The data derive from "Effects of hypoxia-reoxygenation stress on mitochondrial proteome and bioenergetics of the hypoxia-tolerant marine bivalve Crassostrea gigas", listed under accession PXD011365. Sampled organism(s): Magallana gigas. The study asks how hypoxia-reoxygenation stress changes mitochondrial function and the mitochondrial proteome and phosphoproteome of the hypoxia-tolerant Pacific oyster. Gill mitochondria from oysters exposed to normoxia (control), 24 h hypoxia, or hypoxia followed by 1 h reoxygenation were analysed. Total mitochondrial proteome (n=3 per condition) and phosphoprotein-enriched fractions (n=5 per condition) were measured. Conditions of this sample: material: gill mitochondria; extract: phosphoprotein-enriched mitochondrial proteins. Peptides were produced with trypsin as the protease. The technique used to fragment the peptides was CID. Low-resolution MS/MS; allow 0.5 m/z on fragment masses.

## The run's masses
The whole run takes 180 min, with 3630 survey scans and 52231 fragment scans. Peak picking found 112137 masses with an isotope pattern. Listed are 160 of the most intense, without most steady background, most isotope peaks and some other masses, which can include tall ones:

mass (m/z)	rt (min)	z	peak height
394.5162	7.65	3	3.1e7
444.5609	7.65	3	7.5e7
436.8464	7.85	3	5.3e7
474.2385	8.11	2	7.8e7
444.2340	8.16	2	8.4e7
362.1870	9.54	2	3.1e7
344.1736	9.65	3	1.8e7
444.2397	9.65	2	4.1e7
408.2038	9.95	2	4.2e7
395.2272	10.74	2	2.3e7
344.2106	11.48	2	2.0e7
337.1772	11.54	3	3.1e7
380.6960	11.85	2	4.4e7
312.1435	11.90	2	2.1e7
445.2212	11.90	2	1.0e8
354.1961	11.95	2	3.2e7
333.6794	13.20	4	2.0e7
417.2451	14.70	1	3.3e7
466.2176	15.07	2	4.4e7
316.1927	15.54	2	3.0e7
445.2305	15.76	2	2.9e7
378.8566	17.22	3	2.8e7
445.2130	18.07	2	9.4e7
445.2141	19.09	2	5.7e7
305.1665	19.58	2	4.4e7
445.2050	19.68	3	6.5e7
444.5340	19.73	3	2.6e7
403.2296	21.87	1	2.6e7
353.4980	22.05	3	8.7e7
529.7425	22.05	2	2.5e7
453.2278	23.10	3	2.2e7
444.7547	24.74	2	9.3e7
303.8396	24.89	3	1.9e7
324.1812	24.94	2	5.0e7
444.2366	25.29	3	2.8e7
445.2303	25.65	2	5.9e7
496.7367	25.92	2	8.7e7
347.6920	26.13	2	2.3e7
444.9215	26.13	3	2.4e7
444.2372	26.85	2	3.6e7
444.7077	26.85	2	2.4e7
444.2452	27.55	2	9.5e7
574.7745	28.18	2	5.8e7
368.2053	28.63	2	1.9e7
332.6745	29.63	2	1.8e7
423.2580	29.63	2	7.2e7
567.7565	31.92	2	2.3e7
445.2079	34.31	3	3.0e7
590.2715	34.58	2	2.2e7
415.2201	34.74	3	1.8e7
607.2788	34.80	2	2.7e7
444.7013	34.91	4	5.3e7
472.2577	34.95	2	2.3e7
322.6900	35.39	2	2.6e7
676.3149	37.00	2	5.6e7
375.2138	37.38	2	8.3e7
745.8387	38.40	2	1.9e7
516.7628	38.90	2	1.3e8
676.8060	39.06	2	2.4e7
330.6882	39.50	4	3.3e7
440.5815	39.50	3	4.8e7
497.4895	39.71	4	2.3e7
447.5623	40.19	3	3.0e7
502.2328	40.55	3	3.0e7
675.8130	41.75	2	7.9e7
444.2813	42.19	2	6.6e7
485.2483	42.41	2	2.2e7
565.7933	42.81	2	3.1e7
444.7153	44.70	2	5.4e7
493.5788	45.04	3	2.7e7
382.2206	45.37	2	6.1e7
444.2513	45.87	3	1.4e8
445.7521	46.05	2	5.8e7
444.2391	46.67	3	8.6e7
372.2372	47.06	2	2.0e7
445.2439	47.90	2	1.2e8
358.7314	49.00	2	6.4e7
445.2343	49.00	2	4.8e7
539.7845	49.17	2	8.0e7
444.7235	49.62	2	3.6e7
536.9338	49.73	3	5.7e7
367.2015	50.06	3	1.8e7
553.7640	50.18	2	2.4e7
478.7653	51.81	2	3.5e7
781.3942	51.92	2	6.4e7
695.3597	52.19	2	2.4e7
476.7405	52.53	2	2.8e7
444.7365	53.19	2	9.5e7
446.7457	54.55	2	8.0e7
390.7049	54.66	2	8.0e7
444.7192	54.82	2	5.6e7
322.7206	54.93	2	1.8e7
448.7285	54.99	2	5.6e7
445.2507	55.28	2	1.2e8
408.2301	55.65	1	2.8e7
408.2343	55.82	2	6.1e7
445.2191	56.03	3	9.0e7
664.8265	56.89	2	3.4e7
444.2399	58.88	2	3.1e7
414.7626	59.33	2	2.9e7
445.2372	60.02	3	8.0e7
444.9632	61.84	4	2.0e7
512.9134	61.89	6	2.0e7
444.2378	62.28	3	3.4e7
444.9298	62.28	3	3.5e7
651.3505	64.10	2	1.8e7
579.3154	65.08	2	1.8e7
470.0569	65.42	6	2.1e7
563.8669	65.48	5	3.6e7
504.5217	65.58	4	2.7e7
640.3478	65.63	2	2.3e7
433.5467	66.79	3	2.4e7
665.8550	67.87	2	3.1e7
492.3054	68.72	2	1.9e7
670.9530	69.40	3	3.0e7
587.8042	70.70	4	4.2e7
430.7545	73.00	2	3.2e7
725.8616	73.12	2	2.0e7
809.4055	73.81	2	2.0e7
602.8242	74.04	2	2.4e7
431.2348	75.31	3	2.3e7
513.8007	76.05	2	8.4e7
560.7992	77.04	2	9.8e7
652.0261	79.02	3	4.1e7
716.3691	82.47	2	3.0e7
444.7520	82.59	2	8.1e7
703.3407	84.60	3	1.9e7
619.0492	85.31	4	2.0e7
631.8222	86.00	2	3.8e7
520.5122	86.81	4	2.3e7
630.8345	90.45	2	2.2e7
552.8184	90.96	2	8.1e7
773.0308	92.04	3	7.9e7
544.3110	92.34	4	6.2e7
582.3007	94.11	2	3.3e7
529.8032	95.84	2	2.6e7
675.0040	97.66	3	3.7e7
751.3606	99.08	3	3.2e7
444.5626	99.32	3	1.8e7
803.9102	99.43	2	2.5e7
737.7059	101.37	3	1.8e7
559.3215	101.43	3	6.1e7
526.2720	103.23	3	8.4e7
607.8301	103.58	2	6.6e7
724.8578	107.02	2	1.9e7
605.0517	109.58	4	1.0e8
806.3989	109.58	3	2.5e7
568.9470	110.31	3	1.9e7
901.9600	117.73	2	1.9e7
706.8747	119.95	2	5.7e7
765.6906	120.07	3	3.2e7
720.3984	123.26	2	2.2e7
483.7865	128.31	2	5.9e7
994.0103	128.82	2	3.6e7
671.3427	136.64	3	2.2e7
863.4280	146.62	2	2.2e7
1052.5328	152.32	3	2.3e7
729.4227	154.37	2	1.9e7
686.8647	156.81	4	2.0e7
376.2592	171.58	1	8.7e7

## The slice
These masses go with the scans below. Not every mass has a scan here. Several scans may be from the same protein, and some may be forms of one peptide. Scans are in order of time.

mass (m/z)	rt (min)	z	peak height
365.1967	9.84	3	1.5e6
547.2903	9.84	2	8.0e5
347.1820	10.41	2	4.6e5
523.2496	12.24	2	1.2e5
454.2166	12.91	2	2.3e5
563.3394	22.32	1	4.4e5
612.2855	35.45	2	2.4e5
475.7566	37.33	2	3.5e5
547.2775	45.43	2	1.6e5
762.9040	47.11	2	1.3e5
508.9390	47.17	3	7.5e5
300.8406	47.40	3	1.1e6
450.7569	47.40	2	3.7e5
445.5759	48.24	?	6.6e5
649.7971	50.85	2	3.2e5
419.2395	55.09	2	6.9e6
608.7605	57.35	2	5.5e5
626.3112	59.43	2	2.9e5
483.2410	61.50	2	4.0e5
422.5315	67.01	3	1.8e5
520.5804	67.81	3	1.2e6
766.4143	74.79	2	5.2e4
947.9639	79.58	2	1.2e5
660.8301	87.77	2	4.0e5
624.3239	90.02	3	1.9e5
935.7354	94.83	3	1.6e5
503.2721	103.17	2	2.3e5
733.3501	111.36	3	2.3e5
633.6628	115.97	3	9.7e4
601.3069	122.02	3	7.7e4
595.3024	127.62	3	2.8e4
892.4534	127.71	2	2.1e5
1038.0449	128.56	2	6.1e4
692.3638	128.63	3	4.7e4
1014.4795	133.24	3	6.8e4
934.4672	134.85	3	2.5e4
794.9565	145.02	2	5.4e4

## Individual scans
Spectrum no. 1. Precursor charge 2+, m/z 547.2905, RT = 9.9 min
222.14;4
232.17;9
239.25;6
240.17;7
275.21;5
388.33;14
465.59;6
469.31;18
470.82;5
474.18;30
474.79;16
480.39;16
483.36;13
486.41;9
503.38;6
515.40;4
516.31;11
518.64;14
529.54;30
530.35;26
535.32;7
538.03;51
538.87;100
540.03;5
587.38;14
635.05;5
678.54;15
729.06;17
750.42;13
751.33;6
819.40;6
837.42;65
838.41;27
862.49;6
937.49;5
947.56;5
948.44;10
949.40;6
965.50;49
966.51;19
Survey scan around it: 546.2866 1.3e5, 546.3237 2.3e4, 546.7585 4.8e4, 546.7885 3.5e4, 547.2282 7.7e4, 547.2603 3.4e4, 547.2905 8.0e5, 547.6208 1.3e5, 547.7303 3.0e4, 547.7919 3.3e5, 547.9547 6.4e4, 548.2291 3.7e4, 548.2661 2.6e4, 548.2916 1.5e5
Proposed sequence: KQSYAQGVGR (very strong)
Fragment annotation: 232.17 -> y2 | 239.25 -> b2-H2O | 240.17 -> b2-NH3 | 388.33 -> y4 | 483.36 -> y9++ | 516.31 -> y5 | 538.03 -> prec-H2O++ | 587.38 -> y6 | 750.42 -> y7 | 751.33 -> y7 M+1 | 819.40 -> y8-H2O | 837.42 -> y8 | 838.41 -> y8 M+1 | 862.49 -> b8 | 947.56 -> y9-H2O | 948.44 -> y9-NH3 | 949.40 -> y9-NH3 M+1 | 965.50 -> y9 | 966.51 -> y9 M+1

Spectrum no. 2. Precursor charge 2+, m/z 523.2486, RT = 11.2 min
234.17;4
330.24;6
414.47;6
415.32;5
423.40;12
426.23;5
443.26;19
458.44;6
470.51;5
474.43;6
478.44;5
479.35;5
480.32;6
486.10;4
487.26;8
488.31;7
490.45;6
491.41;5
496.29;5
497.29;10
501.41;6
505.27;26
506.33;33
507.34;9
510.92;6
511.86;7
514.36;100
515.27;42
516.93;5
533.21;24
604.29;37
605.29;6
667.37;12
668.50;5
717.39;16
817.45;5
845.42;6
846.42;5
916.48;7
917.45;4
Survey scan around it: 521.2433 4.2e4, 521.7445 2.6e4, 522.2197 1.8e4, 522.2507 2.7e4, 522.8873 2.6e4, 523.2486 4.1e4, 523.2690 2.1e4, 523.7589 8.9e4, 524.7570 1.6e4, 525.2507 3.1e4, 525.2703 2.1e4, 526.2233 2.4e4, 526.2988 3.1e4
Proposed sequence: unknown

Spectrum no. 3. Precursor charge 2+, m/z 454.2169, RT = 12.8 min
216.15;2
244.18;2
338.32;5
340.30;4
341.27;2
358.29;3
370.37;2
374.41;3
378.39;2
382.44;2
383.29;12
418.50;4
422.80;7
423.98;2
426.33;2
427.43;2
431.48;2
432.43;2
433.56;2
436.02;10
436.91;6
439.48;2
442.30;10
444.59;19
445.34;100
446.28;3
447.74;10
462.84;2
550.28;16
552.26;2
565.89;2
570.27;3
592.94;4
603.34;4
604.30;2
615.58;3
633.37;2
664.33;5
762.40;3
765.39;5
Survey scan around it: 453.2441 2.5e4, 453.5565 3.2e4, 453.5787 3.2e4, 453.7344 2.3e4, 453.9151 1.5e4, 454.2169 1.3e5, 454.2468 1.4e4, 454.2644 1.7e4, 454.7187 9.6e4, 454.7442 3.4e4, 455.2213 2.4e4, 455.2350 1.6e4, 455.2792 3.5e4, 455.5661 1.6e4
Proposed sequence: AATNPDYR (very strong)
Fragment annotation: 244.18 -> b3 | 338.32 -> y2 | 340.30 -> b4-H2O | 358.29 -> b4 | 383.29 -> y6++ | 445.34 -> prec-H2O++ | 550.28 -> y4 | 552.26 -> b6-H2O | 570.27 -> b6 | 664.33 -> y5 | 765.39 -> y6

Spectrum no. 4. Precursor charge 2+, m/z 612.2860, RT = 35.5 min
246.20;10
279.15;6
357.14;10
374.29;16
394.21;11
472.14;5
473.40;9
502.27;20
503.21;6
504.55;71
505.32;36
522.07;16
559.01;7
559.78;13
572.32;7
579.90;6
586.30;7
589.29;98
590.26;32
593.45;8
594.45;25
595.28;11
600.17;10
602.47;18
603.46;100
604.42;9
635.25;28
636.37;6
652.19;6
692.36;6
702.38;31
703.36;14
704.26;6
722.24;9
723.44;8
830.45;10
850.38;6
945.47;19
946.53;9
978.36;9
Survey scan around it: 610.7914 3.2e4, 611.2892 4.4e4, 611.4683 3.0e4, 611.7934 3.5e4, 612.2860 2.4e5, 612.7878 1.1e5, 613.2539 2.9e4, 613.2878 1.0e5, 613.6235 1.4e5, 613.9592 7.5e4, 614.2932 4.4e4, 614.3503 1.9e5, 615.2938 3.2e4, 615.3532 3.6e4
Proposed sequence: YDDQLSQQAR (very strong)
Fragment annotation: 246.20 -> y2 | 279.15 -> b2 | 357.14 -> y3-NH3 | 374.29 -> y3 | 394.21 -> b3 | 473.40 -> y8++ | 502.27 -> y4 | 503.21 -> y4 M+1 | 522.07 -> b4 | 572.32 -> y5-NH3 | 589.29 -> y5 | 590.26 -> y5 M+1 | 603.46 -> prec-H2O++ | 635.25 -> b5 | 636.37 -> b5 M+1 | 702.38 -> y6 | 703.36 -> y6 M+1 | 722.24 -> b6 | 830.45 -> y7 | 850.38 -> b7 | 945.47 -> y8 | 946.53 -> y8 M+1 | 978.36 -> b8

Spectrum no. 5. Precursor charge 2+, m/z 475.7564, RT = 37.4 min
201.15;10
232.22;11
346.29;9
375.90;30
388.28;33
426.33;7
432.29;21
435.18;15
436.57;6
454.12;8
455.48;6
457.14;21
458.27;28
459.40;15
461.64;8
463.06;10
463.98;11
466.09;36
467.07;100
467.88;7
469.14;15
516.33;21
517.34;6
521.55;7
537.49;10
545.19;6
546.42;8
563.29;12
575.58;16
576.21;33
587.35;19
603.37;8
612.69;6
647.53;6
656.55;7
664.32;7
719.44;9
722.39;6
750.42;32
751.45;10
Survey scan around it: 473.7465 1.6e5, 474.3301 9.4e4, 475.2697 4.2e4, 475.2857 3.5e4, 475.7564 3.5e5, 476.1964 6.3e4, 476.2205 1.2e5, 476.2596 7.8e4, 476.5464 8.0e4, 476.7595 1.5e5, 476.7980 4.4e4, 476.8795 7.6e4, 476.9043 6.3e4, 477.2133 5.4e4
Proposed sequence: LSYAQGVGR (very strong)
Fragment annotation: 201.15 -> b2 | 232.22 -> y2 | 346.29 -> b3-H2O | 375.90 -> y7++ | 388.28 -> y4 | 435.18 -> b4 | 467.07 -> prec-H2O++ | 516.33 -> y5 | 517.34 -> y5 M+1 | 545.19 -> b5-H2O | 563.29 -> b5 | 587.35 -> y6 | 603.37 -> b6-NH3 | 719.44 -> b7 | 750.42 -> y7 | 751.45 -> y7 M+1

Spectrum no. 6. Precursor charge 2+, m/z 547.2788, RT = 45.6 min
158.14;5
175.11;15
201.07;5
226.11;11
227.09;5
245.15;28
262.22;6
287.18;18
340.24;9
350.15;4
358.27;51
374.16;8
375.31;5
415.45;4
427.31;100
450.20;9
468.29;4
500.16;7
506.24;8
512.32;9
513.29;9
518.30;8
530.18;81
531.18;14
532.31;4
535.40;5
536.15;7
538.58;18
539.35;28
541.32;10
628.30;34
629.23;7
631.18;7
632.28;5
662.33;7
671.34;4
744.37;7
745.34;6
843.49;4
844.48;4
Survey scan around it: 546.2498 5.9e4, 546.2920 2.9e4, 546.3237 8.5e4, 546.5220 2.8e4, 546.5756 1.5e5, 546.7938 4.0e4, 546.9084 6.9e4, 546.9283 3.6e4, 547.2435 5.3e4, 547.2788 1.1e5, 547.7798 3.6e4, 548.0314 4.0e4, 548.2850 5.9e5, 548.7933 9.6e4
Proposed sequence: SYVITDPNGK (very strong)
Fragment annotation: 350.15 -> b3 | 512.32 -> y5-H2O | 513.29 -> y5-NH3 | 530.18 -> y5 | 531.18 -> y5 M+1 | 536.15 -> a5 | 631.18 -> y6 | 744.37 -> y7 | 843.49 -> y8

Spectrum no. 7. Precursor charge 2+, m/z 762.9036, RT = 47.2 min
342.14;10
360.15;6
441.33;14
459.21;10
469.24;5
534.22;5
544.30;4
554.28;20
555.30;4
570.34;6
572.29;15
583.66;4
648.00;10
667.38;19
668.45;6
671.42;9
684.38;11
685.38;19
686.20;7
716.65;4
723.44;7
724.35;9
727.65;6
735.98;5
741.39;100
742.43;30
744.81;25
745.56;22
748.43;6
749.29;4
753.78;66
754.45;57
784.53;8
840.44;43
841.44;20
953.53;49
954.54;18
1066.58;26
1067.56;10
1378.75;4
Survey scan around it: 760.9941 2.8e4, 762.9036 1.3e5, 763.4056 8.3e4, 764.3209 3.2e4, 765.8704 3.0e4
Proposed sequence: ETEVILVGNTGQHK (very strong)
Fragment annotation: 342.14 -> b3-H2O | 360.15 -> b3 | 441.33 -> b4-H2O | 459.21 -> b4 | 469.24 -> y4 | 544.30 -> a5 | 554.28 -> b5-H2O | 570.34 -> y5 | 572.29 -> b5 | 648.00 -> y12++ | 667.38 -> b6-H2O | 668.45 -> b6-H2O M+1 | 684.38 -> y6 | 685.38 -> b6 | 686.20 -> b6 M+1 | 723.44 -> y7-H2O | 724.35 -> y7-NH3 | 741.39 -> y7 | 742.43 -> y7 M+1 | 753.78 -> prec-H2O++ | 784.53 -> b7 | 840.44 -> y8 | 953.53 -> y9 | 954.54 -> y9 M+1 | 1066.58 -> y10 | 1067.56 -> y10 M+1

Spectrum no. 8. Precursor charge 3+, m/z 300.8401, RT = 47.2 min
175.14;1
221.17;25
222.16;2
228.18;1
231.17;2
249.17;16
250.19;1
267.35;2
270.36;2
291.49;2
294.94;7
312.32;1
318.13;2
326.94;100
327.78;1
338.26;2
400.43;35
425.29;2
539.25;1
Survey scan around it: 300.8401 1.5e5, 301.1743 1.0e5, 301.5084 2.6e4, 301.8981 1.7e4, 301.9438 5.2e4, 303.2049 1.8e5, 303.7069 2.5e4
Proposed sequence: TFLNIHR (very strong)
Fragment annotation: 221.17 -> a2 | 249.17 -> b2 | 267.35 -> y6+++ | 270.36 -> y4++ | 294.94 -> prec-H2O+++ | 326.94 -> y5++ | 400.43 -> y6++

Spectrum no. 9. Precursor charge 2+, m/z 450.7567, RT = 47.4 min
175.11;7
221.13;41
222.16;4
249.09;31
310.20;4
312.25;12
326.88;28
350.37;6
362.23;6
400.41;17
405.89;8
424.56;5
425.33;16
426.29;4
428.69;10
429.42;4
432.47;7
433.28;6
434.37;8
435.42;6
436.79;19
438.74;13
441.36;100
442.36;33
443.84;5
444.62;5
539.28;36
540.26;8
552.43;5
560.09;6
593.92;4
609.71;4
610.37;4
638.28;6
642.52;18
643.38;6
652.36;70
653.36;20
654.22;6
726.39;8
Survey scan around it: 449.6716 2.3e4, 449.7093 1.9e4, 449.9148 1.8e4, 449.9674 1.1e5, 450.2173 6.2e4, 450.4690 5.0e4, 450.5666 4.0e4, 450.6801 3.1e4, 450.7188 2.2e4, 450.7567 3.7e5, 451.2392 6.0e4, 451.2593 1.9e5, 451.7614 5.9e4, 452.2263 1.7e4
Same neutral mass as scan 8, in a different charge state and at about the same time. The peaks in common include scan 8's b2, y5++ and y6++.
Proposed sequence: TFLNIHR (very strong)
Fragment annotation: 175.11 -> y1 | 221.13 -> a2 | 249.09 -> b2 | 312.25 -> y2 | 326.88 -> y5++ | 362.23 -> b3 | 400.41 -> y6++ | 425.33 -> y3 | 426.29 -> y3 M+1 | 441.36 -> prec-H2O++ | 539.28 -> y4 | 540.26 -> y4 M+1 | 652.36 -> y5 | 653.36 -> y5 M+1 | 726.39 -> b6

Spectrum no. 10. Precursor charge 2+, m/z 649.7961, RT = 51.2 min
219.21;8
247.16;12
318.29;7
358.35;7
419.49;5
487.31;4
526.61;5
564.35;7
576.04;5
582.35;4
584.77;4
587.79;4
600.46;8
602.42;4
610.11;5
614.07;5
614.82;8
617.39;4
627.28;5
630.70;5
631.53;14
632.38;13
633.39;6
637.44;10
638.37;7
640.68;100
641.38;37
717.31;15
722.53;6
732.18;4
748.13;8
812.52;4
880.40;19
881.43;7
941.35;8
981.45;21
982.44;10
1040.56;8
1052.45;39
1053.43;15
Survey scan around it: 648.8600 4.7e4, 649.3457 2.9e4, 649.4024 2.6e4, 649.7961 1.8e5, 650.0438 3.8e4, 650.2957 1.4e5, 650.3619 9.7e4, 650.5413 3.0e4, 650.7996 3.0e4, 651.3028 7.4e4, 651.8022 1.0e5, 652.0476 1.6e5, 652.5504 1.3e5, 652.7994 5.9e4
Proposed sequence: VFATYDDEPNK (very strong)
Fragment annotation: 219.21 -> a2 | 247.16 -> b2 | 318.29 -> b3 | 358.35 -> y3 | 487.31 -> y4 | 564.35 -> b5-H2O | 582.35 -> b5 | 600.46 -> y10++ | 602.42 -> y5 | 640.68 -> prec-H2O++ | 717.31 -> y6 | 812.52 -> b7 | 880.40 -> y7 | 881.43 -> y7 M+1 | 941.35 -> b8 | 981.45 -> y8 | 982.44 -> y8 M+1 | 1052.45 -> y9 | 1053.43 -> y9 M+1

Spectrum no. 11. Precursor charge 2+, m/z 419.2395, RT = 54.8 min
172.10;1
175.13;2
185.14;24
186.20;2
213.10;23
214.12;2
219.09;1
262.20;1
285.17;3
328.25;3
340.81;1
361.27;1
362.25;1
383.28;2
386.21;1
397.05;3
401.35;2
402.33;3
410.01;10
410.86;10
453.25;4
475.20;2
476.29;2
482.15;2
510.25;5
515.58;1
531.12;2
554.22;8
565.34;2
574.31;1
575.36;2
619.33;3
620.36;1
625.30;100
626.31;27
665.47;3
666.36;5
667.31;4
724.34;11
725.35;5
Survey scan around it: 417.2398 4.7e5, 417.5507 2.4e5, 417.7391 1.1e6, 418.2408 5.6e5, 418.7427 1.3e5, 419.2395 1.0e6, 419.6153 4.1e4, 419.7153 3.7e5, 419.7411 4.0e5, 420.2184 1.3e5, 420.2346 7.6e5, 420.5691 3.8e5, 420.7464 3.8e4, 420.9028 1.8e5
Proposed sequence: IVDLSYK (strong)
Fragment annotation: 185.14 -> a2 | 213.10 -> b2 | 328.25 -> b3 | 397.05 -> y3 | 410.01 -> prec-H2O++ | 625.30 -> y5 | 626.31 -> y5 M+1 | 724.34 -> y6 | 725.35 -> y6 M+1

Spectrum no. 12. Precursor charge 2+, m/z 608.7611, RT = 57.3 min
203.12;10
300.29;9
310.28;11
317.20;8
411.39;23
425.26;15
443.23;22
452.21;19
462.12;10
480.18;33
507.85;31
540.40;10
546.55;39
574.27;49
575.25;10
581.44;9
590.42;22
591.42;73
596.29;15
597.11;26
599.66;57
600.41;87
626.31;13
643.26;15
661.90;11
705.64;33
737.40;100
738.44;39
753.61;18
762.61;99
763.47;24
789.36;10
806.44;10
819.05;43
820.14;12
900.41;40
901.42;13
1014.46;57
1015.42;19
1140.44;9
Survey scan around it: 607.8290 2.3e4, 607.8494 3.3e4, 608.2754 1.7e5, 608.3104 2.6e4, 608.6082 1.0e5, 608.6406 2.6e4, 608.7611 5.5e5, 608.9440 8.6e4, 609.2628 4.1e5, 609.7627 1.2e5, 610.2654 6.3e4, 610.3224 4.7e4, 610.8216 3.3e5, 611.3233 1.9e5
Proposed sequence: SDNYYYTYK (very strong)
Fragment annotation: 203.12 -> b2 | 310.28 -> y2 | 317.20 -> b3 | 411.39 -> y3 | 452.21 -> a4 | 462.12 -> b4-H2O | 480.18 -> b4 | 507.85 -> y7++ | 574.27 -> y4 | 575.25 -> y4 M+1 | 599.66 -> prec-H2O++ | 626.31 -> b5-NH3 | 643.26 -> b5 | 737.40 -> y5 | 738.44 -> y5 M+1 | 789.36 -> b6-NH3 | 806.44 -> b6 | 900.41 -> y6 | 901.42 -> y6 M+1 | 1014.46 -> y7 | 1015.42 -> y7 M+1

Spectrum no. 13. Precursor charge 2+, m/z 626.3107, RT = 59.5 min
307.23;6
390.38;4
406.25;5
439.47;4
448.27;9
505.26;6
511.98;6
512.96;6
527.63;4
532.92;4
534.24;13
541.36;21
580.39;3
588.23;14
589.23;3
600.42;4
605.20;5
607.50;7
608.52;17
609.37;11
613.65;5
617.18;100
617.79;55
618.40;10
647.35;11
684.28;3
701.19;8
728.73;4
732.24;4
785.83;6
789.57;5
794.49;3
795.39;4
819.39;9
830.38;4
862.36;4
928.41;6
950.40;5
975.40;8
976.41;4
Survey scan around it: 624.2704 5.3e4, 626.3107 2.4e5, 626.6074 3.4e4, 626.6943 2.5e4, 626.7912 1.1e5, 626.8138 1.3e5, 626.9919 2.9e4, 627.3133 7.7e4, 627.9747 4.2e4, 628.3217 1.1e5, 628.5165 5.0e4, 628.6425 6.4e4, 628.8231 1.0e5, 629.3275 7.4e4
Proposed sequence: QTNNFLQVC(+57.02)K (very strong)
Fragment annotation: 307.23 -> y2 | 406.25 -> y3 | 534.24 -> y4 | 588.23 -> b5-NH3 | 589.23 -> b5-NH3 M+1 | 605.20 -> b5 | 617.18 -> prec-H2O++ | 647.35 -> y5 | 794.49 -> y6 | 928.41 -> b8-NH3

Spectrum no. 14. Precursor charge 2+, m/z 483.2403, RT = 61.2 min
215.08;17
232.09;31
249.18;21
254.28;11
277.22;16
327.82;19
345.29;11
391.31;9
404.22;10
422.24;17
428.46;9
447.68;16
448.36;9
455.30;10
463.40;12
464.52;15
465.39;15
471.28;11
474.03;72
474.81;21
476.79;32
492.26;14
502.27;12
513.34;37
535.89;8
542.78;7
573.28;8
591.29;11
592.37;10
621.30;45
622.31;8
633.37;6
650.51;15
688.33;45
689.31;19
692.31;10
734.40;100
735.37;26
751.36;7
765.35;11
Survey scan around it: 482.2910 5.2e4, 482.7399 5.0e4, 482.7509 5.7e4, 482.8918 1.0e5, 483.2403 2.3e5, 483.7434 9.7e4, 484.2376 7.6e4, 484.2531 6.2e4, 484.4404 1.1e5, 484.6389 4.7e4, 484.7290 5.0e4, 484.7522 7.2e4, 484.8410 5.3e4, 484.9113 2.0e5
Proposed sequence: AC(+57.02)LETPFK (very strong)
Fragment annotation: 232.09 -> b2 | 345.29 -> b3 | 391.31 -> y3 | 447.68 -> y7++ | 474.03 -> prec-H2O++ | 492.26 -> y4 | 621.30 -> y5 | 622.31 -> y5 M+1 | 734.40 -> y6 | 735.37 -> y6 M+1

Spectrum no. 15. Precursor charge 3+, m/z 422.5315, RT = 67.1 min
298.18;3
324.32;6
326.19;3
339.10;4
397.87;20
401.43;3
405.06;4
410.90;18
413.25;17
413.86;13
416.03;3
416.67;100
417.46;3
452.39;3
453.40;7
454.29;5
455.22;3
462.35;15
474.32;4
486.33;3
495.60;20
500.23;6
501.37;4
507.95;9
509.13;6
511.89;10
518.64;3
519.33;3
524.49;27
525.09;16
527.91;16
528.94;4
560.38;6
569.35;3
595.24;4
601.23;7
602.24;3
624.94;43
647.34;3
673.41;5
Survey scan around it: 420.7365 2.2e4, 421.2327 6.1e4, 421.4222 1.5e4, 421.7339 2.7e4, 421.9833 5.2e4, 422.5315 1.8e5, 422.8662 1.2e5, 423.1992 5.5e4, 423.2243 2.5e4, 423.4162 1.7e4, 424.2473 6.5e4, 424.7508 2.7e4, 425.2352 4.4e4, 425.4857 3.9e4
Proposed sequence: QDVEFFDTHK (very strong)
Fragment annotation: 397.87 -> y6++ | 416.67 -> prec-H2O+++ | 462.35 -> y7++ | 500.23 -> y4 | 511.89 -> y8++ | 569.35 -> y9++ | 647.34 -> y5

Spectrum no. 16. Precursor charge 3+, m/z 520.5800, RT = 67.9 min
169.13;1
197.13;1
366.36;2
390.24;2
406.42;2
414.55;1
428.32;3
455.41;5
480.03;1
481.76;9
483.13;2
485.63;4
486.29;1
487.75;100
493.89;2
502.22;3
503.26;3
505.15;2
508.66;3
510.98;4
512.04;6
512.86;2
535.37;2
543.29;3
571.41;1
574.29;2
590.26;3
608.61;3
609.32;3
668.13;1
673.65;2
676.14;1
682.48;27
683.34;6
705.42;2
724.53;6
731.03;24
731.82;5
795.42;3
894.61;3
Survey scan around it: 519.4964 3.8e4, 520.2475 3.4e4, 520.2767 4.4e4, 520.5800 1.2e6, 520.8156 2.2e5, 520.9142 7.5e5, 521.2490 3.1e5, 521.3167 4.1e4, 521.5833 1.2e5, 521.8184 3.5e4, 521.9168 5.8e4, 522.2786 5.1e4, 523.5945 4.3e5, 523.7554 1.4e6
Proposed sequence: VPFMNEHDSLTNR (very strong)
Fragment annotation: 428.32 -> b7++ | 455.41 -> y11+++ | 481.76 -> y12-H2O+++ | 485.63 -> b8++ | 487.75 -> y12+++ | 543.29 -> y9++ | 590.26 -> y5 | 608.61 -> y10++ | 682.48 -> y11++ | 705.42 -> y6 | 731.03 -> y12++

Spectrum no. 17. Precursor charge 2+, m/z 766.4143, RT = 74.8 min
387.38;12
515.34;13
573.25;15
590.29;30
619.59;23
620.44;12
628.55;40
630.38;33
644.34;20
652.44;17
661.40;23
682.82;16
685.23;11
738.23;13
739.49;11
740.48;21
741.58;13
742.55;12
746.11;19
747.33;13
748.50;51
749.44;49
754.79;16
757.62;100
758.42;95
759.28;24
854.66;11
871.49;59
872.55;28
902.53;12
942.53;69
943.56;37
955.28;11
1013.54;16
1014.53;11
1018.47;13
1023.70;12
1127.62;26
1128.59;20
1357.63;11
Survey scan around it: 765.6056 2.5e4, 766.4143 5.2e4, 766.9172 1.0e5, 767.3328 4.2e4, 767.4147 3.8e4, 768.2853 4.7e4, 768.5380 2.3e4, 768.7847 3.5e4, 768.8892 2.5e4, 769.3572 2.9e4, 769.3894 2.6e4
Proposed sequence: YLQNAAIQDQVLR (very strong)
Fragment annotation: 387.38 -> y3 | 515.34 -> y4 | 573.25 -> b5-NH3 | 590.29 -> b5 | 628.55 -> y11++ | 630.38 -> y5 | 644.34 -> b6-NH3 | 661.40 -> b6 | 740.48 -> y6-H2O | 741.58 -> y6-H2O M+1 | 757.62 -> prec-H2O++ | 758.42 -> y6 | 759.28 -> y6 M+1 | 871.49 -> y7 | 872.55 -> y7 M+1 | 902.53 -> b8 | 942.53 -> y8 | 943.56 -> y8 M+1 | 1013.54 -> y9 | 1014.53 -> y9 M+1 | 1127.62 -> y10 | 1128.59 -> y10 M+1 | 1357.63 -> b12

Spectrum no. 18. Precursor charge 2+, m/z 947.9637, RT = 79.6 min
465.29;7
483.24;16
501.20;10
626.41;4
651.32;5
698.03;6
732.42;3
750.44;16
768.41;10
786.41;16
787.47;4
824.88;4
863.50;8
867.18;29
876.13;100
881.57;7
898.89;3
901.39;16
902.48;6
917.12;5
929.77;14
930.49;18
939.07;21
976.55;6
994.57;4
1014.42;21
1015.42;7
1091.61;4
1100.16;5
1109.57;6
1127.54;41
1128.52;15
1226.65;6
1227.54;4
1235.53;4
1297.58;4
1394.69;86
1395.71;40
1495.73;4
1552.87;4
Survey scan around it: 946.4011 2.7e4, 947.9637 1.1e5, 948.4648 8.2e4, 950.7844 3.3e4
Proposed sequence: GSPTGTPAVIIDC(+57.02)GTGYTK (very strong)
Fragment annotation: 483.24 -> b6-H2O | 501.20 -> b6 | 626.41 -> y6 | 651.32 -> b8-H2O | 698.03 -> y13++ | 750.44 -> b9-H2O | 768.41 -> b9 | 786.41 -> y7 | 787.47 -> y7 M+1 | 863.50 -> b10-H2O | 867.18 -> y17-H2O++ | 876.13 -> y17++ | 881.57 -> b10 | 901.39 -> y8 | 902.48 -> y8 M+1 | 939.07 -> prec-H2O++ | 976.55 -> b11-H2O | 994.57 -> b11 | 1014.42 -> y9 | 1015.42 -> y9 M+1 | 1091.61 -> b12-H2O | 1127.54 -> y10 | 1128.52 -> y10 M+1 | 1226.65 -> y11 | 1227.54 -> y11 M+1 | 1297.58 -> y12 | 1394.69 -> y13 | 1395.71 -> y13 M+1 | 1495.73 -> y14 | 1552.87 -> y15

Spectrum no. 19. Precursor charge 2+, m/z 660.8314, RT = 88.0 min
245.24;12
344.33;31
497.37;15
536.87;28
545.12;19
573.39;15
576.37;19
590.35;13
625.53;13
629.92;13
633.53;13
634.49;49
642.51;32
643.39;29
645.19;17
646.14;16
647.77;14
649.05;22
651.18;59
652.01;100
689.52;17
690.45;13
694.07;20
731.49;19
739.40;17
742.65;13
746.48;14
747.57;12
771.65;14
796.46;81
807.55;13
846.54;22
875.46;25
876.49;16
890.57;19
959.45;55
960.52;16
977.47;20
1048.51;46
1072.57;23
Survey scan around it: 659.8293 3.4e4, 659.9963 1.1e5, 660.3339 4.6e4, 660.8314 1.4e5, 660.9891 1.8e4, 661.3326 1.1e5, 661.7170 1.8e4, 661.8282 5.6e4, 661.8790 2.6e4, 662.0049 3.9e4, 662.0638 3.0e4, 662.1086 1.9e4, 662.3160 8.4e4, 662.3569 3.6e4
Proposed sequence: FTLYGYNTVSR (very strong)
Fragment annotation: 245.24 -> y2-NH3 | 344.33 -> b3-H2O | 497.37 -> a4 | 536.87 -> y9++ | 576.37 -> y5 | 652.01 -> prec-H2O++ | 739.40 -> y6 | 796.46 -> y7 | 959.45 -> y8 | 960.52 -> b8 | 1072.57 -> y9

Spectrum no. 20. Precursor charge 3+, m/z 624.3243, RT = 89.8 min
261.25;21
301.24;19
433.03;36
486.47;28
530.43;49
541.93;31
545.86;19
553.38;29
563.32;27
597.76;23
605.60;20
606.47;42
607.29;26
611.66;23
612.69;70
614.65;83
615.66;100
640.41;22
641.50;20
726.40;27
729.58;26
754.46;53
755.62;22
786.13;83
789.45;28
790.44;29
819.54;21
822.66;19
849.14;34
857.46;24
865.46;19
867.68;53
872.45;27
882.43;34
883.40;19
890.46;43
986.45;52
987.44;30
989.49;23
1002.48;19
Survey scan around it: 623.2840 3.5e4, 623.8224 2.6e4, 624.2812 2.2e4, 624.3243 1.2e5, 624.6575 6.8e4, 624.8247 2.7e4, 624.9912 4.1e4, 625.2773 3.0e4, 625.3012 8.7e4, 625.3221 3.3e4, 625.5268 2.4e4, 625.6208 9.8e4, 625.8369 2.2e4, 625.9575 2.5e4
Proposed sequence: HYLFLDTVQNSGALHR (very strong)
Fragment annotation: 301.24 -> b2 | 486.47 -> b8-H2O++ | 541.93 -> y10++ | 553.38 -> y5 | 640.41 -> y6 | 729.58 -> y13++ | 754.46 -> y7 | 755.62 -> y7 M+1 | 786.13 -> y14++ | 789.45 -> b6 | 849.14 -> b15++ | 865.46 -> y8-NH3 | 867.68 -> y15++ | 872.45 -> b7-H2O | 882.43 -> y8 | 883.40 -> y8 M+1 | 890.46 -> b7 | 989.49 -> b8

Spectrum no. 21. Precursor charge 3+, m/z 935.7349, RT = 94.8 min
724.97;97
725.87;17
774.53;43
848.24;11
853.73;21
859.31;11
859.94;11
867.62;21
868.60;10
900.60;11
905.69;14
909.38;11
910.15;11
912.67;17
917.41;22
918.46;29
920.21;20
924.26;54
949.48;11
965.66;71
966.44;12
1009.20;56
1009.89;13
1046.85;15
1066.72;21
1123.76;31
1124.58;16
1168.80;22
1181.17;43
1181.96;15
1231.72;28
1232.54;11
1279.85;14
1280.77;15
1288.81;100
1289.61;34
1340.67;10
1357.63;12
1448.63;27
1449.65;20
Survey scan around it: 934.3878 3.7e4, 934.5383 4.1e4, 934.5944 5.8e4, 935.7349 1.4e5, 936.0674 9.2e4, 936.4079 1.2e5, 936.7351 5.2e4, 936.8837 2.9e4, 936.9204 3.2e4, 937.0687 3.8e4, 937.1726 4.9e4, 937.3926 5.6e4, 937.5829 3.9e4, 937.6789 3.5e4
Proposed sequence: TQNTDNDSPVWVPDSEATLC(+57.02)MHC(+57.02)K (very strong)
Fragment annotation: 724.97 -> y12++ | 774.53 -> y13++ | 848.24 -> y6 | 867.62 -> y14++ | 949.48 -> y7 | 965.66 -> y16++ | 1009.20 -> y17++ | 1066.72 -> y18++ | 1123.76 -> y19++ | 1181.17 -> y20++ | 1231.72 -> y21++ | 1288.81 -> y22++ | 1357.63 -> b12 | 1448.63 -> y12 | 1449.65 -> y12 M+1

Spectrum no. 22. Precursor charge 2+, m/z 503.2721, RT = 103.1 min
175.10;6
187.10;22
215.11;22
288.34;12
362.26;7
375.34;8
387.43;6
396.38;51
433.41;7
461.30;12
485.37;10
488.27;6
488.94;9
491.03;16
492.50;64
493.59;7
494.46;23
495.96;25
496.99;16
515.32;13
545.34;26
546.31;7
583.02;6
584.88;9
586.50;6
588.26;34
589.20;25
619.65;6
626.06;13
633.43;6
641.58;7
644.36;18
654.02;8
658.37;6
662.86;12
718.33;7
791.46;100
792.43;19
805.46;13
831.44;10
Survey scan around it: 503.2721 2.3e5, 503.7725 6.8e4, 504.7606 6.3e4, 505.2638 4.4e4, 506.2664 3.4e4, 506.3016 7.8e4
Proposed sequence: DVFENIIR (very strong)
Fragment annotation: 175.10 -> y1 | 187.10 -> a2 | 215.11 -> b2 | 288.34 -> y2 | 362.26 -> b3 | 396.38 -> y6++ | 494.46 -> prec-H2O++ | 515.32 -> y4 | 588.26 -> b5-NH3 | 644.36 -> y5 | 718.33 -> b6 | 791.46 -> y6 | 792.43 -> y6 M+1 | 831.44 -> b7

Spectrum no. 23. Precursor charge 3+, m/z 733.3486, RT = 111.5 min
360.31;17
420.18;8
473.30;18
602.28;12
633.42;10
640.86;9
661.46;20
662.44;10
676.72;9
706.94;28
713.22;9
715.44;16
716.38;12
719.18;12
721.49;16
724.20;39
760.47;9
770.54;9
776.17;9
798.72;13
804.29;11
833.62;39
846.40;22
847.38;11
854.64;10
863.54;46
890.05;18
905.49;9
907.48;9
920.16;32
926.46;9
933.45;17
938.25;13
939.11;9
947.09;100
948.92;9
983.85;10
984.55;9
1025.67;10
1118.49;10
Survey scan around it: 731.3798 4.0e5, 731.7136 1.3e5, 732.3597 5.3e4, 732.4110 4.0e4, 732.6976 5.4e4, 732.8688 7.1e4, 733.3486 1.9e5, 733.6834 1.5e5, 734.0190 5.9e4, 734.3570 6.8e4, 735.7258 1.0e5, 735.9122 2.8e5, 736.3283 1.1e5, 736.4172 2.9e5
Proposed sequence: (+57.02)-TFNIDLDKNFSDEEIGAGR (weak)
Fragment annotation: 360.31 -> y4 | 420.18 -> b3 | 473.30 -> y5 | 602.28 -> y6 | 633.42 -> b10++ | 676.72 -> b11++ | 776.17 -> y14++ | 798.72 -> b13++ | 833.62 -> y15++ | 846.40 -> y8 | 847.38 -> y8 M+1 | 863.54 -> b14++ | 890.05 -> y16++ | 920.16 -> b15++ | 933.45 -> y9 | 947.09 -> y17++ | 948.92 -> b16++ | 983.85 -> b17++ | 1118.49 -> b9

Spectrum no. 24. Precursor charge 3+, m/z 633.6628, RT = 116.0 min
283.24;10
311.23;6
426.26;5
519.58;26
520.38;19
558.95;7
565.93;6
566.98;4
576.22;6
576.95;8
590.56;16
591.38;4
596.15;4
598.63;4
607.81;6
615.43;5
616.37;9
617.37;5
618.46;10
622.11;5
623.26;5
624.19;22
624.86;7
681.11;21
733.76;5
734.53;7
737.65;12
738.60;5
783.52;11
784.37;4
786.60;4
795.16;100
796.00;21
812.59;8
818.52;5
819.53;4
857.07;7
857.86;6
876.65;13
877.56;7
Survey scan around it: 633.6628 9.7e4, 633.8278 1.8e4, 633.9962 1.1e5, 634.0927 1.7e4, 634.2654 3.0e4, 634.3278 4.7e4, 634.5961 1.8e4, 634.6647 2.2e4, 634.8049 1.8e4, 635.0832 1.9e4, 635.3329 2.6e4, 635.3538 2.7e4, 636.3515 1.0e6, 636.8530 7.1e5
Proposed sequence: FYDIDEGKISIDGVSLK (very strong)
Fragment annotation: 283.24 -> a2 | 311.23 -> b2 | 426.26 -> b3 | 558.95 -> y11++ | 618.46 -> y6 | 681.11 -> y13++ | 737.65 -> y14++ | 783.52 -> b6 | 784.37 -> b6 M+1 | 795.16 -> y15++ | 818.52 -> y8 | 876.65 -> y16++

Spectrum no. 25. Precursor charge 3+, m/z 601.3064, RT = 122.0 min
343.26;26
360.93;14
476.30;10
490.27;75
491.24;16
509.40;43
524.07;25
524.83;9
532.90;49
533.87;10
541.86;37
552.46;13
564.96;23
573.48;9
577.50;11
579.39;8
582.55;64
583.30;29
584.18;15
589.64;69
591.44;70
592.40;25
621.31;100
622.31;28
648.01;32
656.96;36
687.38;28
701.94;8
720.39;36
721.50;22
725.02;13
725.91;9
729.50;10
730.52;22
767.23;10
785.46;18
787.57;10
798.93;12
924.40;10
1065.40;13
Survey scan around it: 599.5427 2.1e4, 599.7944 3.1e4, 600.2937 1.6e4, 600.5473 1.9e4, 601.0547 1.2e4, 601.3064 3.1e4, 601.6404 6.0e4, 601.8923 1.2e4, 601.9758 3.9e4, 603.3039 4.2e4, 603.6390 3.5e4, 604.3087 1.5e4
Proposed sequence: QN(+0.98)GIHSFPSLVMFPAR (moderate)
Fragment annotation: 343.26 -> y3 | 360.93 -> y6++ | 476.30 -> b9-H2O++ | 490.27 -> y4 | 491.24 -> y4 M+1 | 509.40 -> y9++ | 532.90 -> b10-H2O++ | 541.86 -> b10++ | 582.55 -> y10++ or b11-H2O++ | 591.44 -> b11++ | 621.31 -> y5 | 622.31 -> y5 M+1 | 648.01 -> b12-H2O++ | 656.96 -> b12++ | 720.39 -> y6 | 721.50 -> y6 M+1 | 730.52 -> b13++ | 785.46 -> b7

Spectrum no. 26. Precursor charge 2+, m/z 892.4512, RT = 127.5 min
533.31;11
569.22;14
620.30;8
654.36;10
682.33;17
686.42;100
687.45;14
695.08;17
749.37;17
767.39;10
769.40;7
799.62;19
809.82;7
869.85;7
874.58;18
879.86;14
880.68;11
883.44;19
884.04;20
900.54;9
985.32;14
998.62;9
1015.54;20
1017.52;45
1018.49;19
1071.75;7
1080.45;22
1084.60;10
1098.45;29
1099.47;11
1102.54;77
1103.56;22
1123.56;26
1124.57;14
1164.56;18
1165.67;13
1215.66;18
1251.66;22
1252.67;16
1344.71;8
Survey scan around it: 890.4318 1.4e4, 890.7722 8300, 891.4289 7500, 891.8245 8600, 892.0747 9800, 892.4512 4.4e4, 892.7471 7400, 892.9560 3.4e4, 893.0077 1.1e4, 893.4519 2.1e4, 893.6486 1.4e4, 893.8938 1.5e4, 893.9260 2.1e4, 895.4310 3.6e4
Proposed sequence: (-17.03)-QNGIHSFPSLVMFPAR (strong)
Fragment annotation: 533.31 -> b5 | 620.30 -> b6 | 695.08 -> y12++ | 749.37 -> b7-H2O | 767.39 -> b7 | 883.44 -> prec-H2O++ | 1017.52 -> y9 | 1018.49 -> y9 M+1 | 1164.56 -> y10 | 1165.67 -> y10 M+1 | 1251.66 -> y11 | 1252.67 -> y11 M+1

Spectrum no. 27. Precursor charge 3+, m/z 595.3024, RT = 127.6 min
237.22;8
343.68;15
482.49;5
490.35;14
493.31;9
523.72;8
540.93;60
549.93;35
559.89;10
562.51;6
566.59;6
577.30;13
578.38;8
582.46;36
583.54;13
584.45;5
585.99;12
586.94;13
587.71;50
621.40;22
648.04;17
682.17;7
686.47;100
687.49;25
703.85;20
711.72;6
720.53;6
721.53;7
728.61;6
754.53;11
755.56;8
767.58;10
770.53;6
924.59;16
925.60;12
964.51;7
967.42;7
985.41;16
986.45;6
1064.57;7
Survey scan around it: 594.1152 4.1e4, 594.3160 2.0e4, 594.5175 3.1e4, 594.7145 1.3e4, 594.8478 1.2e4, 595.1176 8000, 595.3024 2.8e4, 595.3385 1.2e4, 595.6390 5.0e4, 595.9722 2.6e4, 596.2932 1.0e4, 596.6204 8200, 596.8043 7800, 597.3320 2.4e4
Proposed sequence: (-17.03)-QNGIHSFPSLVMFPAR (strong)
Fragment annotation: 490.35 -> y4 | 582.46 -> b11++ | 621.40 -> y5 | 648.04 -> b12++ | 720.53 -> y6 | 721.53 -> b13++ | 767.58 -> b7 | 1064.57 -> b10

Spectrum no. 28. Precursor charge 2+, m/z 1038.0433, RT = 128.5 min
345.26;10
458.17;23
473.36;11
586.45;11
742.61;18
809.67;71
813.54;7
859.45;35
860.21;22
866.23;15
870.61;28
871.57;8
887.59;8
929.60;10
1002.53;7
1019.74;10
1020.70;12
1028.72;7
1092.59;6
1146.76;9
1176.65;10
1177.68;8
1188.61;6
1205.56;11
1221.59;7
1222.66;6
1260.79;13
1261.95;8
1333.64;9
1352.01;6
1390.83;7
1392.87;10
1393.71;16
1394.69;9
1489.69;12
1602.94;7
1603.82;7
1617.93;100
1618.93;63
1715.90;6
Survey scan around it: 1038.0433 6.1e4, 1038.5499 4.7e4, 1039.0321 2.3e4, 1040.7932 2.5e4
Proposed sequence: TDQIPMENLYGAGVIINVK (very strong)
Fragment annotation: 345.26 -> b3 | 458.17 -> b4 | 473.36 -> y4 | 586.45 -> y5 | 742.61 -> y7 | 809.67 -> y15++ | 813.54 -> y8 | 866.23 -> y16++ | 870.61 -> y9 | 871.57 -> y9 M+1 | 929.60 -> b8 | 1146.76 -> y11 | 1188.61 -> b10-NH3 | 1205.56 -> b10 | 1260.79 -> y12 | 1261.95 -> y12 M+1 | 1333.64 -> b12 | 1390.83 -> b13 | 1489.69 -> b14 | 1602.94 -> b15 | 1603.82 -> b15 M+1 | 1617.93 -> y15 | 1618.93 -> y15 M+1 | 1715.90 -> b16

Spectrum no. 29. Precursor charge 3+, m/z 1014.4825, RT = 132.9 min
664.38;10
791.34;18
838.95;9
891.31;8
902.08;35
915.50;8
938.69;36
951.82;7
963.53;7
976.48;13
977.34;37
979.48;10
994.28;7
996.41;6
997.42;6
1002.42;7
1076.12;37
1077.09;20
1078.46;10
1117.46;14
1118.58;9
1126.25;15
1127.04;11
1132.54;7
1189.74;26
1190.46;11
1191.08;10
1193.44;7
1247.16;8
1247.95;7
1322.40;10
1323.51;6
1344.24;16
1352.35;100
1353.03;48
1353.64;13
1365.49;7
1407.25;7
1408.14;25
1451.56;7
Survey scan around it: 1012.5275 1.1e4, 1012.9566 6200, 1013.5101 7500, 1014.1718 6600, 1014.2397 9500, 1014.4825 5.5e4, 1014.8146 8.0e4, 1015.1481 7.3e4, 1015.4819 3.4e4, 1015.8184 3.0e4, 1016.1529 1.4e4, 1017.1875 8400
Proposed sequence: IPQPLDNIGC(+71.04)QDLLQEDYSHC(+57.02)GWLR (very weak)
Fragment annotation: 664.38 -> b6 | 838.95 -> y13++ | 891.31 -> b8 | 902.08 -> y22+++ | 915.50 -> y7 | 1076.12 -> y17++ | 1078.46 -> y8 | 1132.54 -> y18++ | 1189.74 -> y19++ | 1193.44 -> y9 | 1322.40 -> y10 | 1323.51 -> y10 M+1 | 1352.35 -> y22++ | 1365.49 -> b12 | 1407.25 -> y23-H2O++

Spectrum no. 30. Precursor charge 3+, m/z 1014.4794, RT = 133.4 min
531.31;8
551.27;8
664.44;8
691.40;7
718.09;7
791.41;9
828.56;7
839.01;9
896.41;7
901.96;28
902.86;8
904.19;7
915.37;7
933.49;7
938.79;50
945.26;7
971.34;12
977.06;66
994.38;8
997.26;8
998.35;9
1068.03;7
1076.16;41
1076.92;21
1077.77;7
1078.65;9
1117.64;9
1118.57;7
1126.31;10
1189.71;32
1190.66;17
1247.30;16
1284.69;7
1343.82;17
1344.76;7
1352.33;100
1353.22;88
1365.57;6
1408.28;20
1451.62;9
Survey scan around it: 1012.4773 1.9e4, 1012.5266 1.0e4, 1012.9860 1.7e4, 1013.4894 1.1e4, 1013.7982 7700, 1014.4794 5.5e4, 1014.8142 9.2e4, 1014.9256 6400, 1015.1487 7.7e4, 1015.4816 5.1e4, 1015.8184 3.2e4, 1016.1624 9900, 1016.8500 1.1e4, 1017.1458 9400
Proposed sequence: IPQPLDNIGC(+71.04)QDLLQEDYSHC(+57.02)GWLR (moderate)
Fragment annotation: 531.31 -> y4 | 664.44 -> b6 | 691.40 -> y5 | 828.56 -> y6 | 839.01 -> y13++ | 896.41 -> y14++ | 901.96 -> y22+++ | 915.37 -> y7 | 977.06 -> y24+++ | 1076.16 -> y17++ | 1078.65 -> y8 | 1189.71 -> y19++ | 1247.30 -> y20++ or b21-H2O++ | 1284.69 -> b22++ | 1352.33 -> y22++ | 1365.57 -> b12

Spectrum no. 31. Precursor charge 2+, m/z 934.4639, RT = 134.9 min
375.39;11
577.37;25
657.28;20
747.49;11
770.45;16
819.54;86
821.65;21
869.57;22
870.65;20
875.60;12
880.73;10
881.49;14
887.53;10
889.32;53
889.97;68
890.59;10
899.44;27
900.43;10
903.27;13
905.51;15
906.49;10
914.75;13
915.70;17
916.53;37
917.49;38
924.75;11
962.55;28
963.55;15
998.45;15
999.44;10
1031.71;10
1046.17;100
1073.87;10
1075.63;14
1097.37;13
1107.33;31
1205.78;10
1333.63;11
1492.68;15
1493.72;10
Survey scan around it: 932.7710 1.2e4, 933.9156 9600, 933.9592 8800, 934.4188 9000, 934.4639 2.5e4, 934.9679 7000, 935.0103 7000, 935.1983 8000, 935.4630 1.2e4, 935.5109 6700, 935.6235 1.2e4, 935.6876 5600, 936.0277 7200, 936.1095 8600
Proposed sequence: FASEVEELSQQMIDLK selected as M+1 (strong)
Fragment annotation: 375.39 -> y3 | 747.49 -> y6 | 875.60 -> y7 | 887.53 -> b8-H2O | 905.51 -> b8 | 906.49 -> b8 M+1 | 962.55 -> y8 | 963.55 -> y8 M+1 | 1075.63 -> y9 | 1333.63 -> y11 | 1492.68 -> b13 | 1493.72 -> b13 M+1

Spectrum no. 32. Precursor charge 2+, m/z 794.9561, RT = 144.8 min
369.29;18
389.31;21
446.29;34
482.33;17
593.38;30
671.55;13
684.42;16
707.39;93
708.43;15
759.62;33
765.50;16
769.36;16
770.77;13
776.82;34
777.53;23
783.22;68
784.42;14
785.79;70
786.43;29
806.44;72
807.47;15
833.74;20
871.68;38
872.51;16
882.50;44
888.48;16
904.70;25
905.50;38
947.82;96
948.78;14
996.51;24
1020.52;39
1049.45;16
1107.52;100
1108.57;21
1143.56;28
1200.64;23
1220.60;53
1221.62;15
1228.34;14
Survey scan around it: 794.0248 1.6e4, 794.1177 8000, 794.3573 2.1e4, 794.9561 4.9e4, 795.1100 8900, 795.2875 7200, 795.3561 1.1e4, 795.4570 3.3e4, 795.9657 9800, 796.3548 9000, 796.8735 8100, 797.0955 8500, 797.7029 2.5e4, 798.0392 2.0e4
Proposed sequence: LAAILSDVVNFGTLR (very strong)
Fragment annotation: 369.29 -> b4 | 389.31 -> y3 | 446.29 -> y4 | 482.33 -> b5 | 593.38 -> y5 | 684.42 -> b7 | 707.39 -> y6 | 708.43 -> y6 M+1 | 765.50 -> b8-H2O | 785.79 -> prec-H2O++ | 806.44 -> y7 | 807.47 -> y7 M+1 | 882.50 -> b9 | 888.48 -> y8-NH3 | 905.50 -> y8 | 996.51 -> b10 | 1020.52 -> y9 | 1107.52 -> y10 | 1108.57 -> y10 M+1 | 1143.56 -> b11 | 1200.64 -> b12 | 1220.60 -> y11 | 1221.62 -> y11 M+1

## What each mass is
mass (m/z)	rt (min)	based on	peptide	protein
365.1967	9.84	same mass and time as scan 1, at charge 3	KQSYAQGVGR	Failed axon connections-like protein (A0A8W8KY14)
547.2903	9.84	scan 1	KQSYAQGVGR	Failed axon connections-like protein (A0A8W8KY14)
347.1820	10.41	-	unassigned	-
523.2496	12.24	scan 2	unassigned	-
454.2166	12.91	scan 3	AATNPDYR	Kynurenine formamidase (A0A8W8MSI9)
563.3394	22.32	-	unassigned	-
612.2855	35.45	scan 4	YDDQLSQQAR	AAA+ ATPase domain-containing protein (A0A8W8KGB7)
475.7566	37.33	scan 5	LSYAQGVGR	a variant or close relative of Failed axon connections-like protein (A0A8W8KY14)
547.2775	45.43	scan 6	SYVITDPNGK	Alpha-mannosidase (A0A8W8ILW0)
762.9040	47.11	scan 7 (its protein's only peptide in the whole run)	ETEVILVGNTGQHK	SH2 domain-containing protein (A0A8W8IGI7) (rests on one peptide)
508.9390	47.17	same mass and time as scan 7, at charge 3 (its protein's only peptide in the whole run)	ETEVILVGNTGQHK	SH2 domain-containing protein (A0A8W8IGI7) (rests on one peptide)
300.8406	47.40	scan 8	TFLNIHR	Failed axon connections-like protein (A0A8W8KY14)
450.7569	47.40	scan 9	TFLNIHR	Failed axon connections-like protein (A0A8W8KY14)
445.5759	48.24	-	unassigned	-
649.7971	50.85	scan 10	VFATYDDEPNK	Kynurenine formamidase (A0A8W8MSI9)
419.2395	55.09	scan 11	IVDLSYK	Kynurenine formamidase (A0A8W8MSI9)
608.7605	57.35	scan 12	SDNYYYTYK	Uncharacterized protein (A0A8W8IGZ7)
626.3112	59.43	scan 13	QTNNFLQVC(+57.02)K	Alpha-mannosidase (A0A8W8ILW0)
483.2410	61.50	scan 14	AC(+57.02)LETPFK	Uncharacterized protein (A0A8W8IGZ7)
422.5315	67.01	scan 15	QDVEFFDTHK	Mitochondrial potassium channel ATP-binding subunit (K1PYF9)
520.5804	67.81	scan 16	VPFMNEHDSLTNR	a variant or close relative of Failed axon connections-like protein (A0A8W8KY14)
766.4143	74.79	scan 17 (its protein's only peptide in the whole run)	YLQNAAIQDQVLR	Acyl-coenzyme A oxidase (K1PYG2) (rests on one peptide)
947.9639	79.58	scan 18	GSPTGTPAVIIDC(+57.02)GTGYTK	Actin-related protein 3 (K1QLZ1)
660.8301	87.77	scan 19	FTLYGYNTVSR	Uncharacterized protein (A0A8W8IGZ7)
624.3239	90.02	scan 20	HYLFLDTVQNSGALHR	Alpha-mannosidase (A0A8W8ILW0)
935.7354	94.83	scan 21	TQNTDNDSPVWVPDSEATLC(+57.02)MHC(+57.02)K	Pleckstrin-like protein domain-containing family F member 2 (K1P8I1)
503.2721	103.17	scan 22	DVFENIIR	DnaJ homolog subfamily C member 10 (A0A8W8L9F9)
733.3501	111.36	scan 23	(+57.02)-TFNIDLDKNFSDEEIGAGR (uncertain)	Failed axon connections-like protein (A0A8W8KY14), if the peptide is right
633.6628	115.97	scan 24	FYDIDEGKISIDGVSLK	Mitochondrial potassium channel ATP-binding subunit (K1PYF9)
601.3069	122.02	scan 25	QN(+0.98)GIHSFPSLVMFPAR (uncertain)	DnaJ homolog subfamily C member 10 (A0A8W8L9F9), if the peptide is right
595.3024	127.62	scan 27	(-17.03)-QNGIHSFPSLVMFPAR	DnaJ homolog subfamily C member 10 (A0A8W8L9F9)
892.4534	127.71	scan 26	(-17.03)-QNGIHSFPSLVMFPAR	DnaJ homolog subfamily C member 10 (A0A8W8L9F9)
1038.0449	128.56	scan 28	TDQIPMENLYGAGVIINVK	Kynurenine formamidase (A0A8W8MSI9)
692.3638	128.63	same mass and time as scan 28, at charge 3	TDQIPMENLYGAGVIINVK	Kynurenine formamidase (A0A8W8MSI9)
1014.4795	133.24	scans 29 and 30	IPQPLDNIGC(+71.04)QDLLQEDYSHC(+57.02)GWLR (uncertain)	Uncharacterized protein (A0A8W8IGZ7), if the peptide is right
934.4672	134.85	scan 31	FASEVEELSQQMIDLK selected as M+1	Dynactin subunit 1 (A0A8W8INB7)
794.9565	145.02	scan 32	LAAILSDVVNFGTLR	DnaJ homolog subfamily C member 10 (A0A8W8L9F9)

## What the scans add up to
- Scans 1, 5, 8, 9 and 16: 4 peptides of Failed axon connections-like protein (A0A8W8KY14, Magallana gigas) or of its close relatives. Scan 23 may belong here too.
- Scans 3, 10, 11 and 28: 4 peptides of Kynurenine formamidase (A0A8W8MSI9, Magallana gigas). These scans cover residues 25-31, 90-108, 111-118 and 252-262 of its 288 residues.
- Scans 6, 13 and 20: 3 peptides of Alpha-mannosidase (A0A8W8ILW0, Magallana gigas). These scans cover residues 387-396, 519-528 and 838-853 of its 1011 residues.
- Scans 12, 14 and 19: 3 peptides of Uncharacterized protein (A0A8W8IGZ7, Magallana gigas). These scans cover residues 70-80, 135-143 and 414-421 of its 428 residues. Scans 29 and 30 may belong here too.
- Scans 15 and 24: 2 peptides of Mitochondrial potassium channel ATP-binding subunit (CGI_10015190, K1PYF9, Magallana gigas). These scans cover residues 212-221 and 497-513 of its 700 residues.
- Scans 22, 26, 27 and 32: 3 peptides of DnaJ homolog subfamily C member 10 (A0A8W8L9F9, Magallana gigas). These scans cover residues 196-211, 274-288 and 346-353 of its 802 residues. Scan 25 may belong here too.